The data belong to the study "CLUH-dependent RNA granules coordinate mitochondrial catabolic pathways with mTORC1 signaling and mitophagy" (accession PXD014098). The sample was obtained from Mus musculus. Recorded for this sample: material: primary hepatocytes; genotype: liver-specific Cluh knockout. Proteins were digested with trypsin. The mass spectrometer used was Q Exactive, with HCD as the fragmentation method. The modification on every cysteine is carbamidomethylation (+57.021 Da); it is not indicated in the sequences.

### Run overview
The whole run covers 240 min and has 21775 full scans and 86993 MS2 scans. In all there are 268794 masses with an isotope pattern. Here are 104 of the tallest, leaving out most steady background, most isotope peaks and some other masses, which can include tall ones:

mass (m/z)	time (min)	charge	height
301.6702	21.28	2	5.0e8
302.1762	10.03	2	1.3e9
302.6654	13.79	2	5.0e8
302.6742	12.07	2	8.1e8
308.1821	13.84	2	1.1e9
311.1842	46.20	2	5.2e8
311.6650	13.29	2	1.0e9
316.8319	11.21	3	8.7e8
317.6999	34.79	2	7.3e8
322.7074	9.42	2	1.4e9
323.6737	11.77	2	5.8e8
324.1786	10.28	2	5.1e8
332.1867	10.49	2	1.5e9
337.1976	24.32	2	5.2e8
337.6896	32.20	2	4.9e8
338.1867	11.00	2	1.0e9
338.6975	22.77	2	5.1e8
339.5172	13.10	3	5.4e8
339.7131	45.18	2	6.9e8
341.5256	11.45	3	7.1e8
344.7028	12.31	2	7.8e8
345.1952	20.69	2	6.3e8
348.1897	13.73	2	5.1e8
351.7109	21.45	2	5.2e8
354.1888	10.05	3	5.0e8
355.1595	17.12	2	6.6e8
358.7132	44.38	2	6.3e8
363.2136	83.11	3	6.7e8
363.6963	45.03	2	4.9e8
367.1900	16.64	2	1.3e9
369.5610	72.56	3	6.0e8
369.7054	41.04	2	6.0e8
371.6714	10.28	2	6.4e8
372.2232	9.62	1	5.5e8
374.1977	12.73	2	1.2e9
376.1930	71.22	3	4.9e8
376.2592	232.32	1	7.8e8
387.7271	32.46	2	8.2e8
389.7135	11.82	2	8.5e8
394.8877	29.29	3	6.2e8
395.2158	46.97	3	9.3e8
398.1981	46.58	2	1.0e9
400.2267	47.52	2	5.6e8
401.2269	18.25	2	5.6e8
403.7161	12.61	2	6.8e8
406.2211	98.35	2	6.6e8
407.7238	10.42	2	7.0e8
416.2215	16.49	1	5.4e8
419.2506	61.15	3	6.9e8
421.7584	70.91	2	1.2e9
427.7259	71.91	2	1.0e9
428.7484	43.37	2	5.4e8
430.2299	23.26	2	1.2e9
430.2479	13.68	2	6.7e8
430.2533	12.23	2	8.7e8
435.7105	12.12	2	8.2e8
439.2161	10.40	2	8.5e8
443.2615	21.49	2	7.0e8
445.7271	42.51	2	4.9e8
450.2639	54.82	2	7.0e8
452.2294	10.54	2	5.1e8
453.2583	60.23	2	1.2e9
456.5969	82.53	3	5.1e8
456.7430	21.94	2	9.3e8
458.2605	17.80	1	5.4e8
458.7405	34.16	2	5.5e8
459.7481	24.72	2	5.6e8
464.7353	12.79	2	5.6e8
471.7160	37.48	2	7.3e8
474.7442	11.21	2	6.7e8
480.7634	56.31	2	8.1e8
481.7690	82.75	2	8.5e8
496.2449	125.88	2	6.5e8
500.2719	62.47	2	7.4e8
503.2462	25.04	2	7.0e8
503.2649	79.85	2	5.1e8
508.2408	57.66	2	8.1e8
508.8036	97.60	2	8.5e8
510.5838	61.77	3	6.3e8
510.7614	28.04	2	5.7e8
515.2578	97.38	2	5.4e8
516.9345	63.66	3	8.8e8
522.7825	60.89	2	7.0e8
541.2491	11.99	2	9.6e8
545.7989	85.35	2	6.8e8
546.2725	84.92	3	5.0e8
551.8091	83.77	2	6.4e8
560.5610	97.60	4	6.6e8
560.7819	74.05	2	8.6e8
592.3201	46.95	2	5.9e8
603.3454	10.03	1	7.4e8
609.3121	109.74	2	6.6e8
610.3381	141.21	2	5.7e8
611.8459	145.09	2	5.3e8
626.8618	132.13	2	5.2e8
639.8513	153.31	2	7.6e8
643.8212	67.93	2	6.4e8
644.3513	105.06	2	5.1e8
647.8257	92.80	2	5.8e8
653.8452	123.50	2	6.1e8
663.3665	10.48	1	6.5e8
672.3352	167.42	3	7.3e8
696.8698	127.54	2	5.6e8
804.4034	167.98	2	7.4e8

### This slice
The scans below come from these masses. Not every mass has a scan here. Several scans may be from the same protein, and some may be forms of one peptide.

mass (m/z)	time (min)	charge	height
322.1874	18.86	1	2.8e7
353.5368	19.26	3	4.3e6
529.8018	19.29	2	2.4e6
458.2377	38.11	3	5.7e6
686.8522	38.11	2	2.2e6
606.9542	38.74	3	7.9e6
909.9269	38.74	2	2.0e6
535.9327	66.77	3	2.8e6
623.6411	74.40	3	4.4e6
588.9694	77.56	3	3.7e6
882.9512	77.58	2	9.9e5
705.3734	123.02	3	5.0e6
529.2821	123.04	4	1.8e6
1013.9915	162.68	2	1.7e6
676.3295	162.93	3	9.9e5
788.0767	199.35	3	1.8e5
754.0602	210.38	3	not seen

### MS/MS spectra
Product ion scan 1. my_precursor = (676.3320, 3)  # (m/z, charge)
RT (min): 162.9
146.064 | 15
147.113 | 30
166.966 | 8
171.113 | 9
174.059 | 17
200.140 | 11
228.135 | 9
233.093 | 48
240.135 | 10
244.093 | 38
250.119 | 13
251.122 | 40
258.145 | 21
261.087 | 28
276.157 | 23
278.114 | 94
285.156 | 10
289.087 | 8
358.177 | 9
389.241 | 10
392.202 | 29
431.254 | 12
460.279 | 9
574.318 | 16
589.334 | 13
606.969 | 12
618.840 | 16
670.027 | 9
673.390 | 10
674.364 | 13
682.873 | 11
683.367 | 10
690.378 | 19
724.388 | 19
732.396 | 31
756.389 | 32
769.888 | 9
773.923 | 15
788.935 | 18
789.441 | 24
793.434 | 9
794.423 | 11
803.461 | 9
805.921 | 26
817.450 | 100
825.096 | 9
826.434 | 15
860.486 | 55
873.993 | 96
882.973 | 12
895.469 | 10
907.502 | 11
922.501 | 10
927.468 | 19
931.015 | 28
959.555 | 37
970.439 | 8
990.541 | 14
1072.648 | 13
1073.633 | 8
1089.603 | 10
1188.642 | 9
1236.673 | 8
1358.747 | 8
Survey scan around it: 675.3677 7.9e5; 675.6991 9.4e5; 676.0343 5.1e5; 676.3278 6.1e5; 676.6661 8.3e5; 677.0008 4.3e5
Putative peptide: (ac)-MDQVM(ox)QFVEPSRQFVK (0.99)
Fragment assignments: 756.39 is y12²⁺, 147.11 is y1, 261.09 is a2, 805.92 is y13²⁺, 927.47 is y15²⁺, 724.39 is y12-CH4SO²⁺, 174.06 is b1, 618.84 is y10²⁺, 773.92 is y13-CH4SO²⁺, 146.06 is a1, 990.54 is y8, 674.36 is y11-NH3²⁺, 431.25 is y7²⁺, 682.87 is y11²⁺, 1089.60 is y9, 895.47 is y15-CH4SO²⁺, 289.09 is b2, 1236.67 is y10
Probable co-eluting peptide: YNLGLDLRTAAYVNAIEK/3 at m/z 675.37, with 276.16 is y2, 278.11 is b2, 389.24 is y3, 460.28 is y4, 574.32 is y5, 673.39 is y6, 1188.64 is b11

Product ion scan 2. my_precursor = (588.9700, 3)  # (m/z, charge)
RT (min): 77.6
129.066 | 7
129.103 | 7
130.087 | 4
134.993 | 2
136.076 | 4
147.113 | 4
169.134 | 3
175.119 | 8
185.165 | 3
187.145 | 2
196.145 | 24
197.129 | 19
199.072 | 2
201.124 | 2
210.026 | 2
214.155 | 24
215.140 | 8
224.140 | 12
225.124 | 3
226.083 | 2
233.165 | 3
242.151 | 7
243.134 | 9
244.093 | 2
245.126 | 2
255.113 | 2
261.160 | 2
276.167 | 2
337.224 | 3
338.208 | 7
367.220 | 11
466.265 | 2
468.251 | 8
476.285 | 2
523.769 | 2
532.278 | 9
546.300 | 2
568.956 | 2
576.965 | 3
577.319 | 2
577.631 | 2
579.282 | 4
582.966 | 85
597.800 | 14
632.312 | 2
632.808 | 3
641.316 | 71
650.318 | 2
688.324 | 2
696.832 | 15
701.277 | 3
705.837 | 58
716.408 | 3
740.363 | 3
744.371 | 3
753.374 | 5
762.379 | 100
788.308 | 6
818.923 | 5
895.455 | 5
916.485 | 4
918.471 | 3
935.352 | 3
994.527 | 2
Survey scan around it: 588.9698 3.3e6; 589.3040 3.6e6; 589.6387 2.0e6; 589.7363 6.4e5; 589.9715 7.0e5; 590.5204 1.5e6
Putative peptide: QILESMQSDRTTISR (0.99)
Fragment assignments: 762.38 is y13²⁺, 582.97 is precursor-H2O³⁺, 641.32 is y11²⁺, 705.84 is y12²⁺, 214.16 is a2, 197.13 is int TI-H2O, 696.83 is y12-H2O²⁺, 597.80 is y10²⁺, 224.14 is b2-H2O, 367.22 is y6²⁺, 243.13 is int LE, 532.28 is y9²⁺, 468.25 is y8²⁺, 215.14 is int TI, 175.12 is y1, 338.21 is b3-NH3, 242.15 is b2, 818.92 is y14²⁺, 753.37 is y13-H2O²⁺, 225.12 is b2-NH3, 918.47 is y8-NH3, 632.81 is y11-NH3²⁺, 337.22 is b3-H2O, 716.41 is y6-NH3, 632.31 is y11-H2O²⁺, 466.27 is b4-H2O, 523.77 is y9-NH3²⁺, 187.15 is int TI-CO, 245.13 is y2-NH3, 201.12 is int IS, 476.29 is y4

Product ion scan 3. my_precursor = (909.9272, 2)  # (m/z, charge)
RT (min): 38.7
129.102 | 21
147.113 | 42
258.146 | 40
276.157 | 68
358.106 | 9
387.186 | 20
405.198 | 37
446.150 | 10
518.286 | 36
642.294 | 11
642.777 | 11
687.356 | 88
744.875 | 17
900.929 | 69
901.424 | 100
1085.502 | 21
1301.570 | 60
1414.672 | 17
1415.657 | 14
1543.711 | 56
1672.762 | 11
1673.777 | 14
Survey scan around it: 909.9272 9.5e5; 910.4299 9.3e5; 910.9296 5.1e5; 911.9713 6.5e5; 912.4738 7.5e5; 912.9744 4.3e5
Putative peptide: SNEDLRQQNSELEEK (0.99)
Fragment assignments: 901.42 is precursor-NH3²⁺, 687.36 is y11²⁺, 900.93 is precursor-H2O²⁺, 276.16 is y2, 1301.57 is b11, 1543.71 is b13, 147.11 is y1, 258.15 is y2-H2O, 405.20 is y3, 518.29 is y4, 129.10 is y1-H2O, 1085.50 is b9, 387.19 is y3-H2O, 1414.67 is b12, 744.88 is y12²⁺, 1673.78 is b14+i, 1672.76 is b14, 642.29 is b11-H2O²⁺, 642.78 is b11-NH3²⁺, 446.15 is b4

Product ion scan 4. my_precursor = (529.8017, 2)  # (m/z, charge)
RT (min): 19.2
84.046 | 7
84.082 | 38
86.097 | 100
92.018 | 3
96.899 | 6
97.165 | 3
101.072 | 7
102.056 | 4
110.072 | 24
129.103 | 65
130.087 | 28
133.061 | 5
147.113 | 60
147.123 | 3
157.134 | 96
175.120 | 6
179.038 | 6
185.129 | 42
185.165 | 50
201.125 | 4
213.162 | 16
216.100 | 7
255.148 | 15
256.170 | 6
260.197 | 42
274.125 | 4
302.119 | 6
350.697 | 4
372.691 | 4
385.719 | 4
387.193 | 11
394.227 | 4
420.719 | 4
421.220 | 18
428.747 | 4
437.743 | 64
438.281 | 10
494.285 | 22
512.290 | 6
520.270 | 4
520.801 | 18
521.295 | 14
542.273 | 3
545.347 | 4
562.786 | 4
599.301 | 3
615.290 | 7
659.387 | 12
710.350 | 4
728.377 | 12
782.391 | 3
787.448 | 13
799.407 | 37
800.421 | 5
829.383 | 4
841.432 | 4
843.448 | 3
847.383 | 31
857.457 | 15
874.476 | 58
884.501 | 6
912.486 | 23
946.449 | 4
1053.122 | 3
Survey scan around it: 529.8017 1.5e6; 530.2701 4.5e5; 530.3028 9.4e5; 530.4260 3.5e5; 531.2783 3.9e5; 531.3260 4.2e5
Putative peptide: ALSQNRELK (0.99)
Fragment assignments: 86.10 is immonium L/I, 157.13 is a2, 129.10 is y1-H2O, 437.74 is y7²⁺, 147.11 is y1, 874.48 is y7, 185.13 is b2, 260.20 is y2, 84.08 is immonium K-NH3, 799.41 is b7, 130.09 is y1-NH3, 912.49 is b8, 494.29 is y8²⁺, 520.80 is precursor-H2O²⁺, 857.46 is y7-NH3, 521.30 is precursor-NH3²⁺, 787.45 is y6, 659.39 is y5, 84.05 is immonium E-H2O, 101.07 is immonium Q, 216.10 is int SQ, 884.50 is a8, 102.06 is immonium E, 385.72 is y6-NH3²⁺, 394.23 is y6²⁺, 545.35 is y4, 201.13 is int LS, 782.39 is b7-NH3

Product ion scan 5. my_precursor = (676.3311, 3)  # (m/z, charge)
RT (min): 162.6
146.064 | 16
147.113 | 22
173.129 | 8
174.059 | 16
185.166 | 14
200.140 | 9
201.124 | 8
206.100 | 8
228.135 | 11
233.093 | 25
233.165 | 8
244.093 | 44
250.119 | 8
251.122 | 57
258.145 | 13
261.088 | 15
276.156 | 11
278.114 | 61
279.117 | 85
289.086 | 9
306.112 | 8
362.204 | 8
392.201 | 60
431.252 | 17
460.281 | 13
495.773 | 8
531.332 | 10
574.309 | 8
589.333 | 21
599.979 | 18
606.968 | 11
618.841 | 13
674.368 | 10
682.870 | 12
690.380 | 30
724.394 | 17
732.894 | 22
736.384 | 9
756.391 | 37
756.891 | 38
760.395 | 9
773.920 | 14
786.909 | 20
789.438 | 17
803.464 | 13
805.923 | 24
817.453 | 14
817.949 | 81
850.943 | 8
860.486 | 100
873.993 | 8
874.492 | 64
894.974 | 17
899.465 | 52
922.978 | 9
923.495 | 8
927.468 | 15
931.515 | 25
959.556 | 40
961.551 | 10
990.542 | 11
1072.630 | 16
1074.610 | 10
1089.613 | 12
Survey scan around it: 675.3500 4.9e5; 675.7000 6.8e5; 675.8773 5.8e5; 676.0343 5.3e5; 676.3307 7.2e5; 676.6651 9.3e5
Same precursor as scan 1 and at about the same time. Shared peaks include that scan's y7²⁺, y8, y9, y10²⁺, y11²⁺, y12²⁺, y13²⁺ and y15²⁺.
Putative peptide: (ac)-MDQVM(ox)QFVEPSRQFVK (0.99)
Fragment assignments: 756.89 is y12²⁺+i, 756.39 is y12²⁺, 805.92 is y13²⁺, 147.11 is y1, 724.39 is y12-CH4SO²⁺, 431.25 is y7²⁺, 174.06 is b1, 146.06 is a1, 927.47 is y15²⁺, 261.09 is a2, 773.92 is y13-CH4SO²⁺, 618.84 is y10²⁺, 682.87 is y11²⁺, 1089.61 is y9, 990.54 is y8, 289.09 is b2, 495.77 is y8²⁺
Probable co-eluting peptide: MFLVGLTGGIASGK/2 at m/z 675.88, with 279.12 is b2, 362.20 is y4, 392.20 is b3, 589.33 is y7, 690.38 is y8, 803.46 is y9, 860.49 is y10, 959.56 is y11

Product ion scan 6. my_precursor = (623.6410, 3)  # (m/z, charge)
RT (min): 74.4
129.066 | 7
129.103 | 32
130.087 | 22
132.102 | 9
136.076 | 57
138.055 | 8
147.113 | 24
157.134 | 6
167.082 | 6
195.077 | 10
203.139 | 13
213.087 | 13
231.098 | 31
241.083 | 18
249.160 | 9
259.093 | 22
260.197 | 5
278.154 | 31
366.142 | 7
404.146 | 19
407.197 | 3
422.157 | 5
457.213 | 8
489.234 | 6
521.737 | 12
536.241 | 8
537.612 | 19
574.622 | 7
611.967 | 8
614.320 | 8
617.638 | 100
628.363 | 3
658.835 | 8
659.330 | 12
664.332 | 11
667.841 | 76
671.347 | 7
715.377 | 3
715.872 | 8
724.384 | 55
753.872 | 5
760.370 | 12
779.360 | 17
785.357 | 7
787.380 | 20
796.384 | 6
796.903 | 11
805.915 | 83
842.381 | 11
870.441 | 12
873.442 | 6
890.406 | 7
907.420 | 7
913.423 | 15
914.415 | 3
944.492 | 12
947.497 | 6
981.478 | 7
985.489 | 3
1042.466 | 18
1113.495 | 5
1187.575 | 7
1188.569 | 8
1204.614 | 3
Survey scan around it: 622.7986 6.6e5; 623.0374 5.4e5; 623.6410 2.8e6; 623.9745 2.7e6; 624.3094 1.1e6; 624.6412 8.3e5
Putative peptide: EEYISRLAQDKEEMK (0.99)
Fragment assignments: 617.64 is precursor-H2O³⁺, 805.92 is y13²⁺, 667.84 is y11²⁺, 136.08 is immonium Y, 724.38 is y12²⁺, 129.10 is y1-H2O, 278.15 is y2, 231.10 is a2, 147.11 is y1, 259.09 is b2, 130.09 is y1-NH3, 787.38 is b13-H2O²⁺, 404.15 is b3-H2O, 537.61 is y13³⁺, 241.08 is b2-H2O, 779.36 is y6, 659.33 is y11-NH3²⁺, 870.44 is y14²⁺, 760.37 is b6-H2O, 944.49 is b8-H2O, 664.33 is y5, 796.90 is y13-H2O²⁺, 1188.57 is b10-H2O+i, 715.87 is y12-NH3²⁺, 658.84 is b11-NH3²⁺, 536.24 is y4, 1187.58 is b10-H2O, 907.42 is y7, 873.44 is b7-H2O, 796.38 is b13²⁺, 422.16 is b3, 407.20 is y3, 715.38 is y12-H2O²⁺

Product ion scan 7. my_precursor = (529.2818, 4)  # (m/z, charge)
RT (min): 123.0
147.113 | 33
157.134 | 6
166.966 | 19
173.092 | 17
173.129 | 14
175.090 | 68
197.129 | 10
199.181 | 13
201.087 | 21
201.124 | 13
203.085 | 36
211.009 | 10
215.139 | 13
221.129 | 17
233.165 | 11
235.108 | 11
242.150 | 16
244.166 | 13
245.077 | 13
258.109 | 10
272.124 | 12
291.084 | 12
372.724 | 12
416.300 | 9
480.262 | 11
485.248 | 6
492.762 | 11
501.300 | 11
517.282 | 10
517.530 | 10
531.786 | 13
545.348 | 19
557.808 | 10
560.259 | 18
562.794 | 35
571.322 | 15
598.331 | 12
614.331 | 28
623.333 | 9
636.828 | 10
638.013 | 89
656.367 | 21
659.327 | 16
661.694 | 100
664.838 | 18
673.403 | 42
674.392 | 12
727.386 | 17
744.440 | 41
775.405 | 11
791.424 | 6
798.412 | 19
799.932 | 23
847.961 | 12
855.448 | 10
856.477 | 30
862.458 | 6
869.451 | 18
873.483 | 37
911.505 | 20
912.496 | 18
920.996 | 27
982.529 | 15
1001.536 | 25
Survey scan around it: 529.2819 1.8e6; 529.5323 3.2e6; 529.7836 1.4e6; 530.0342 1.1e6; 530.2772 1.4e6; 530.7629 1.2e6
Putative peptide: MAAELARQELQEAQERLK (0.99)
Fragment assignments: 661.69 is y17³⁺, 638.01 is y16³⁺, 175.09 is a2, 673.40 is y5, 744.44 is y6, 873.48 is y7, 203.09 is b2, 147.11 is y1, 856.48 is y14²⁺, 614.33 is y15³⁺, 921.00 is y15²⁺, 1001.54 is y8, 799.93 is y13²⁺, 201.09 is int AE, 656.37 is y5-NH3, 545.35 is y4, 912.50 is y15-NH3²⁺, 173.09 is int AE-CO, 242.15 is int LQ, 571.32 is y14³⁺, 372.72 is y6²⁺, 847.96 is y14-NH3²⁺, 272.12 is int AAE, 492.76 is y8-NH3²⁺, 258.11 is int QE, 557.81 is y9²⁺, 416.30 is y3, 791.42 is y13-NH3²⁺, 485.25 is int ARQE

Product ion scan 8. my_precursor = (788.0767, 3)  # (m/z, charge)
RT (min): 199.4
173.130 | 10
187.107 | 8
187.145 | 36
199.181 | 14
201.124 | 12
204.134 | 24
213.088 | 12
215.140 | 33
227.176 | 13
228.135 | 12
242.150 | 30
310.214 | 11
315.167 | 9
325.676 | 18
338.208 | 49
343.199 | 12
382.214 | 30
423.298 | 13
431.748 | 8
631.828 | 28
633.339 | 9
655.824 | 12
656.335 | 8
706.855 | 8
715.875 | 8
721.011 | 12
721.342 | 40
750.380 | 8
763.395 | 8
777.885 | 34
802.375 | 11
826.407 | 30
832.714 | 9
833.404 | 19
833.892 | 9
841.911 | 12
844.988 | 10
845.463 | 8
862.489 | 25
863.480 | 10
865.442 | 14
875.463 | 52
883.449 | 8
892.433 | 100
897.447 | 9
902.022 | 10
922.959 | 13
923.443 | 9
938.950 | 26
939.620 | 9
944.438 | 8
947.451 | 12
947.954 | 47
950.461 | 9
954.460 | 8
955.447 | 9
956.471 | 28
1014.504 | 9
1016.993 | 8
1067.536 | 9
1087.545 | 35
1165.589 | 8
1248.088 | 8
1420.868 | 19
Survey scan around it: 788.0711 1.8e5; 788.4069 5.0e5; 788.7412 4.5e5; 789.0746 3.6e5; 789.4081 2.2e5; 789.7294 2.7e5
Putative peptide: (pyro)-QLLLQTQLMDQLQHEEVQGK (0.99)
Fragment assignments: 892.43 is y15²⁺, 338.21 is b3, 947.95 is y16-NH3²⁺, 721.34 is y12²⁺, 777.89 is y13²⁺, 826.41 is y7, 956.47 is y16²⁺, 204.13 is y2, 833.40 is y14-NH3²⁺, 841.91 is y14²⁺, 655.82 is y11²⁺, 343.20 is int LQT, 947.45 is y16-H2O²⁺, 310.21 is a3, 315.17 is y3-NH3, 1067.54 is y9, 954.46 is y8, 187.11 is y2-NH3

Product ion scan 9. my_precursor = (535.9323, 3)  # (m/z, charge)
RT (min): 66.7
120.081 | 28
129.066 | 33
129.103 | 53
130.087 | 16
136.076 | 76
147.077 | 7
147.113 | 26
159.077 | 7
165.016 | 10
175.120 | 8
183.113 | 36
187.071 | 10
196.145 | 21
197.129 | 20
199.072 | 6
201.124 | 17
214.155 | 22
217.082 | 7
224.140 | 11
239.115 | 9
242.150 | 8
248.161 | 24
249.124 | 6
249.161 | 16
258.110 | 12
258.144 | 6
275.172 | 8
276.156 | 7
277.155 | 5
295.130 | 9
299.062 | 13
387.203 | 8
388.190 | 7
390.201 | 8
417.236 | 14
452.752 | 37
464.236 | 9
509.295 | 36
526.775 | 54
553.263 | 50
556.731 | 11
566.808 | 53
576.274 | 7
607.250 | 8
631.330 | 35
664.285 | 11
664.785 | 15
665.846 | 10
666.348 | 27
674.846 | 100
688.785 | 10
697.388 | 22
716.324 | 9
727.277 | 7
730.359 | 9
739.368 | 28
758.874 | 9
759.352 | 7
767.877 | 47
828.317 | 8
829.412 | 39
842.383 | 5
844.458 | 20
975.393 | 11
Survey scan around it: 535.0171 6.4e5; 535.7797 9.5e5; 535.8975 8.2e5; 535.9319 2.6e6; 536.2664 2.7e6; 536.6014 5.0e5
Putative peptide: AGESEDLASRLQSSR (0.99)
Fragment assignments: 674.85 is y12²⁺, 566.81 is y10²⁺, 767.88 is y14²⁺, 452.75 is y8²⁺, 509.30 is y9²⁺, 631.33 is y11²⁺, 129.07 is b2, 739.37 is y13²⁺, 417.24 is y7²⁺, 258.11 is b3, 665.85 is y12-H2O²⁺, 758.87 is y14-H2O²⁺, 730.36 is y13-H2O²⁺, 175.12 is y1

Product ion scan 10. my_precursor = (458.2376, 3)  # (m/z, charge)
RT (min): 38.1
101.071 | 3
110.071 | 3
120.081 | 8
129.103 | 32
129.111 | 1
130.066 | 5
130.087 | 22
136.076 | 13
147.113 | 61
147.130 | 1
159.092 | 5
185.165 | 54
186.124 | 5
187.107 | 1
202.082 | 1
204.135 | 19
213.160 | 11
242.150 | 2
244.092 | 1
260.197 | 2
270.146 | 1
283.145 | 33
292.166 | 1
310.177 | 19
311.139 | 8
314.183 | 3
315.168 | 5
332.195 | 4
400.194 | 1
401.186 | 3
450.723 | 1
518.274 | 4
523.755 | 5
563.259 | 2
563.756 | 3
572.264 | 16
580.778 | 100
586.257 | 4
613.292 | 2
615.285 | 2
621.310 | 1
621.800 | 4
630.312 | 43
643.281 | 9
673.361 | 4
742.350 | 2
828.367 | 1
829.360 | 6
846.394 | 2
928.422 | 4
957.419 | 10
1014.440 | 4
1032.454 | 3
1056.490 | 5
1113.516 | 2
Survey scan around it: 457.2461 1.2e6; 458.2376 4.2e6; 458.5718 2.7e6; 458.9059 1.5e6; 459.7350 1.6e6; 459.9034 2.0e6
Putative peptide: LVNERNEWQGK (0.99)
Fragment assignments: 580.78 is y9²⁺, 147.11 is y1, 185.17 is a2, 630.31 is y10²⁺, 129.10 is y1-H2O, 130.09 is y1-NH3, 204.14 is y2, 310.18 is b3-NH3, 572.26 is y9-NH3²⁺, 213.16 is b2, 186.12 is y2-H2O, 315.17 is y3-NH3, 159.09 is immonium W, 523.76 is y8²⁺, 621.80 is y10-NH3²⁺, 332.20 is y3, 518.27 is y4, 101.07 is immonium Q, 314.18 is y3-H2O, 187.11 is y2-NH3, 450.72 is y7-NH3²⁺, 400.19 is int NER, 244.09 is int NE, 621.31 is y10-H2O²⁺

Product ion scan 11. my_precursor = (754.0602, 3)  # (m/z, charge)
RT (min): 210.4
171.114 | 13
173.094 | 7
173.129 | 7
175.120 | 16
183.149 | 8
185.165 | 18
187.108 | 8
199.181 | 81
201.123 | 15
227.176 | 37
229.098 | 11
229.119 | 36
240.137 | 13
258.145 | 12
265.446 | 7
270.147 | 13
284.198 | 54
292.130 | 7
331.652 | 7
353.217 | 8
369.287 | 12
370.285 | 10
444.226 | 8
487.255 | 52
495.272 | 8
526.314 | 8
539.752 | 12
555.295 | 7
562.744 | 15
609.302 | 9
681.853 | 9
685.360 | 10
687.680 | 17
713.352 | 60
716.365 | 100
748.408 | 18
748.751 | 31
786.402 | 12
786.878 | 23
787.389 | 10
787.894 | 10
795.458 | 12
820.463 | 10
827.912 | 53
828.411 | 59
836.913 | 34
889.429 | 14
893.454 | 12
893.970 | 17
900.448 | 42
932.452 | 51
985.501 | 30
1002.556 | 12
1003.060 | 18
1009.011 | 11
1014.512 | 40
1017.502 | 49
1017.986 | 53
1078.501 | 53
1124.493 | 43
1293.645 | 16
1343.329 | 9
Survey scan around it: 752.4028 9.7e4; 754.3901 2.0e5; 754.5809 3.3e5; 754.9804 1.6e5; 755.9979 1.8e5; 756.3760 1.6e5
Putative peptide: LLGLSGFFPLHPMM(ox)ITNAER (0.55); else LLGLSGFFPLHPM(ox)MITNAER (0.35)
The site of the modification is ambiguous.
Fragment assignments for the first candidate: 716.37 is y19³⁺, 199.18 is a2, 713.35 is y12²⁺, 284.20 is b3, 1078.50 is y9, 932.45 is y16²⁺, 1017.50 is y18²⁺, 900.45 is y16-CH4SO²⁺, 1014.51 is y9-CH4SO, 227.18 is b2, 985.50 is y18-CH4SO²⁺, 786.88 is y13²⁺, 175.12 is y1, 240.14 is int GLS-H2O, 539.75 is y9²⁺, 258.15 is int GLS, 685.36 is y6-H2O, 495.27 is int FPLH, 292.13 is int SGF

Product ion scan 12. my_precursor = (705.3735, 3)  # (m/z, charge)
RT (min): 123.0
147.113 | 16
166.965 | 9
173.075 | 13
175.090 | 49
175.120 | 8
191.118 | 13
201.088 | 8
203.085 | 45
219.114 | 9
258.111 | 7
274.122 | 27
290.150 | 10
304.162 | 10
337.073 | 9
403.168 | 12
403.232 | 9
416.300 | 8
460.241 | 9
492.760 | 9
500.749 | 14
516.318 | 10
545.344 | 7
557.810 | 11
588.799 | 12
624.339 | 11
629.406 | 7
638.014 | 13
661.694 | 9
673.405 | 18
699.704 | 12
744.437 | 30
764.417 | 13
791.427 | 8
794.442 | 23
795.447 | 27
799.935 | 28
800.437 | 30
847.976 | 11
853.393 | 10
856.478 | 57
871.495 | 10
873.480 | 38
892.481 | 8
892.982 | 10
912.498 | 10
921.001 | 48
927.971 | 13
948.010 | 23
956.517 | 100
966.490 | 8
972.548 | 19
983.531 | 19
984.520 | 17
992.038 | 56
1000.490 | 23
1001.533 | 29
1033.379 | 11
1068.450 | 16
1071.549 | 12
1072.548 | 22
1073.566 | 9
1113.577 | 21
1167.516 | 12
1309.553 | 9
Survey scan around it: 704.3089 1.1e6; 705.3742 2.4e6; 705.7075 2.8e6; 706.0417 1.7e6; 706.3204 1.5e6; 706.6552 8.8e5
The same neutral mass as scan 7, in a different charge state and at about the same time. Shared peaks include that scan's y7, y8, y9²⁺, y13²⁺, y14²⁺, y15²⁺, y16³⁺ and y17³⁺.
Putative peptide: MAAELARQELQEAQERLK (0.99)
Fragment assignments: 956.52 is y16²⁺, 856.48 is y14²⁺, 992.04 is y17²⁺, 175.09 is a2, 921.00 is y15²⁺, 203.09 is b2, 873.48 is y7, 800.44 is y13²⁺+i, 744.44 is y6, 1001.53 is y8, 799.94 is y13²⁺, 274.12 is b3, 1000.49 is b9, 948.01 is y16-NH3²⁺, 1113.58 is b10, 983.53 is y8-H2O, 673.41 is y5, 147.11 is y1, 500.75 is b9²⁺, 927.97 is b16²⁺, 638.01 is y16³⁺, 764.42 is y12²⁺, 403.17 is b4, 699.70 is precursor-NH3³⁺, 557.81 is y9²⁺, 661.69 is y17³⁺, 492.76 is y8-NH3²⁺, 791.43 is y13-NH3²⁺, 201.09 is int AE, 416.30 is y3, 545.34 is y4, 258.11 is int QE

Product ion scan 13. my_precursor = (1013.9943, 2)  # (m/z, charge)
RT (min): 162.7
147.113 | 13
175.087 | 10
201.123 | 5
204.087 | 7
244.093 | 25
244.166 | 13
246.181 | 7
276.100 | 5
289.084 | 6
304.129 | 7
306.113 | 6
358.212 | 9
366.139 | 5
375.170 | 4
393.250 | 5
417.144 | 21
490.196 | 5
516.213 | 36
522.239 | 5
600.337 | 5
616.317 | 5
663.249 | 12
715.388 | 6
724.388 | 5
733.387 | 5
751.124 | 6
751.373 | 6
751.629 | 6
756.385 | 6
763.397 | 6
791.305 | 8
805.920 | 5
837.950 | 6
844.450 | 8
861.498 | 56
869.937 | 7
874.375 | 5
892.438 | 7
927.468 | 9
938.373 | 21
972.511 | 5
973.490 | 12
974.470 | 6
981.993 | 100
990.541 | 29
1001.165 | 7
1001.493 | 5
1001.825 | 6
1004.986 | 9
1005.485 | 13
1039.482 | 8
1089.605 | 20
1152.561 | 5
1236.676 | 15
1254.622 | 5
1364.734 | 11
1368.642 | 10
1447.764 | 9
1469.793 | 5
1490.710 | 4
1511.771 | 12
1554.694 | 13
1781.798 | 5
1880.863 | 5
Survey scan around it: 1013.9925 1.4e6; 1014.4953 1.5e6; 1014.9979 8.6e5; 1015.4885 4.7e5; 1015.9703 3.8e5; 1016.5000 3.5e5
The same neutral mass as scan 1, at another charge and at about the same time. Shared peaks include scan 1's b2, y1, y8, y9, y10, y12²⁺, y13²⁺ and y15²⁺.
Putative peptide: (ac)-MDQVM(ox)QFVEPSRQFVK (0.99)
Fragment assignments: 981.99 is precursor-CH4SO²⁺, 861.50 is y7, 516.21 is b4, 990.54 is y8, 244.09 is int DQ, 417.14 is b3, 938.37 is b7, 1089.61 is y9, 1236.68 is y10, 147.11 is y1, 1005.49 is precursor-NH3²⁺, 1511.77 is y12, 663.25 is b5, 1364.73 is y11, 927.47 is y15²⁺, 1447.76 is y12-CH4SO, 1004.99 is precursor-H2O²⁺, 791.31 is b6, 246.18 is y2, 756.39 is y12²⁺, 289.08 is b2, 715.39 is int PSRQFV, 490.20 is int DQVM(ox), 874.38 is b7-CH4SO, 1880.86 is b15, 724.39 is y12-CH4SO²⁺, 616.32 is int PSRQF, 393.25 is y3, 276.10 is int M(ox)Q, 1781.80 is b14, 522.24 is int VM(ox)QF, 805.92 is y13²⁺, 375.17 is int QVM(ox)

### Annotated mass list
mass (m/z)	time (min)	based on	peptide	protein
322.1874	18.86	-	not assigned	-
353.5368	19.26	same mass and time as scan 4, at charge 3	ALSQNRELK	Golga2
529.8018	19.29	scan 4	ALSQNRELK	Golga2
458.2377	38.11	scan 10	LVNERNEWQGK	Golga2
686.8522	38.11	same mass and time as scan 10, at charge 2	LVNERNEWQGK	Golga2
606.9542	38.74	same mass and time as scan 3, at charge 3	SNEDLRQQNSELEEK	Golga2
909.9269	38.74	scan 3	SNEDLRQQNSELEEK	Golga2
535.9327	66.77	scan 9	AGESEDLASRLQSSR	Golga2
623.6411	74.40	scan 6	EEYISRLAQDKEEMK	Golga2
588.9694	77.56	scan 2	QILESMQSDRTTISR	Golga2
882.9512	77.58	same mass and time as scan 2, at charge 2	QILESMQSDRTTISR	Golga2
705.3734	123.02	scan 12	MAAELARQELQEAQERLK	Golga2
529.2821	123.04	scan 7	MAAELARQELQEAQERLK	Golga2
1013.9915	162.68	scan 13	(ac)-MDQVM(ox)QFVEPSRQFVK	Sec61g
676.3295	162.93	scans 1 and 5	(ac)-MDQVM(ox)QFVEPSRQFVK	Sec61g
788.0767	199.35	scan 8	(pyro)-QLLLQTQLMDQLQHEEVQGK	Golga2
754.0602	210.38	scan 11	LLGLSGFFPLHPMM(ox)ITNAER (site uncertain)	Mrps16

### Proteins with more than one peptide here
- Scans 2, 3, 4, 6, 7, 8, 9, 10 and 12: 8 peptides of Golgin subfamily A member 2 (Golga2, Q921M4). These scans cover residues 248-262, 306-320, 523-546, 646-683, 862-876 and 889-899 of its 999 residues.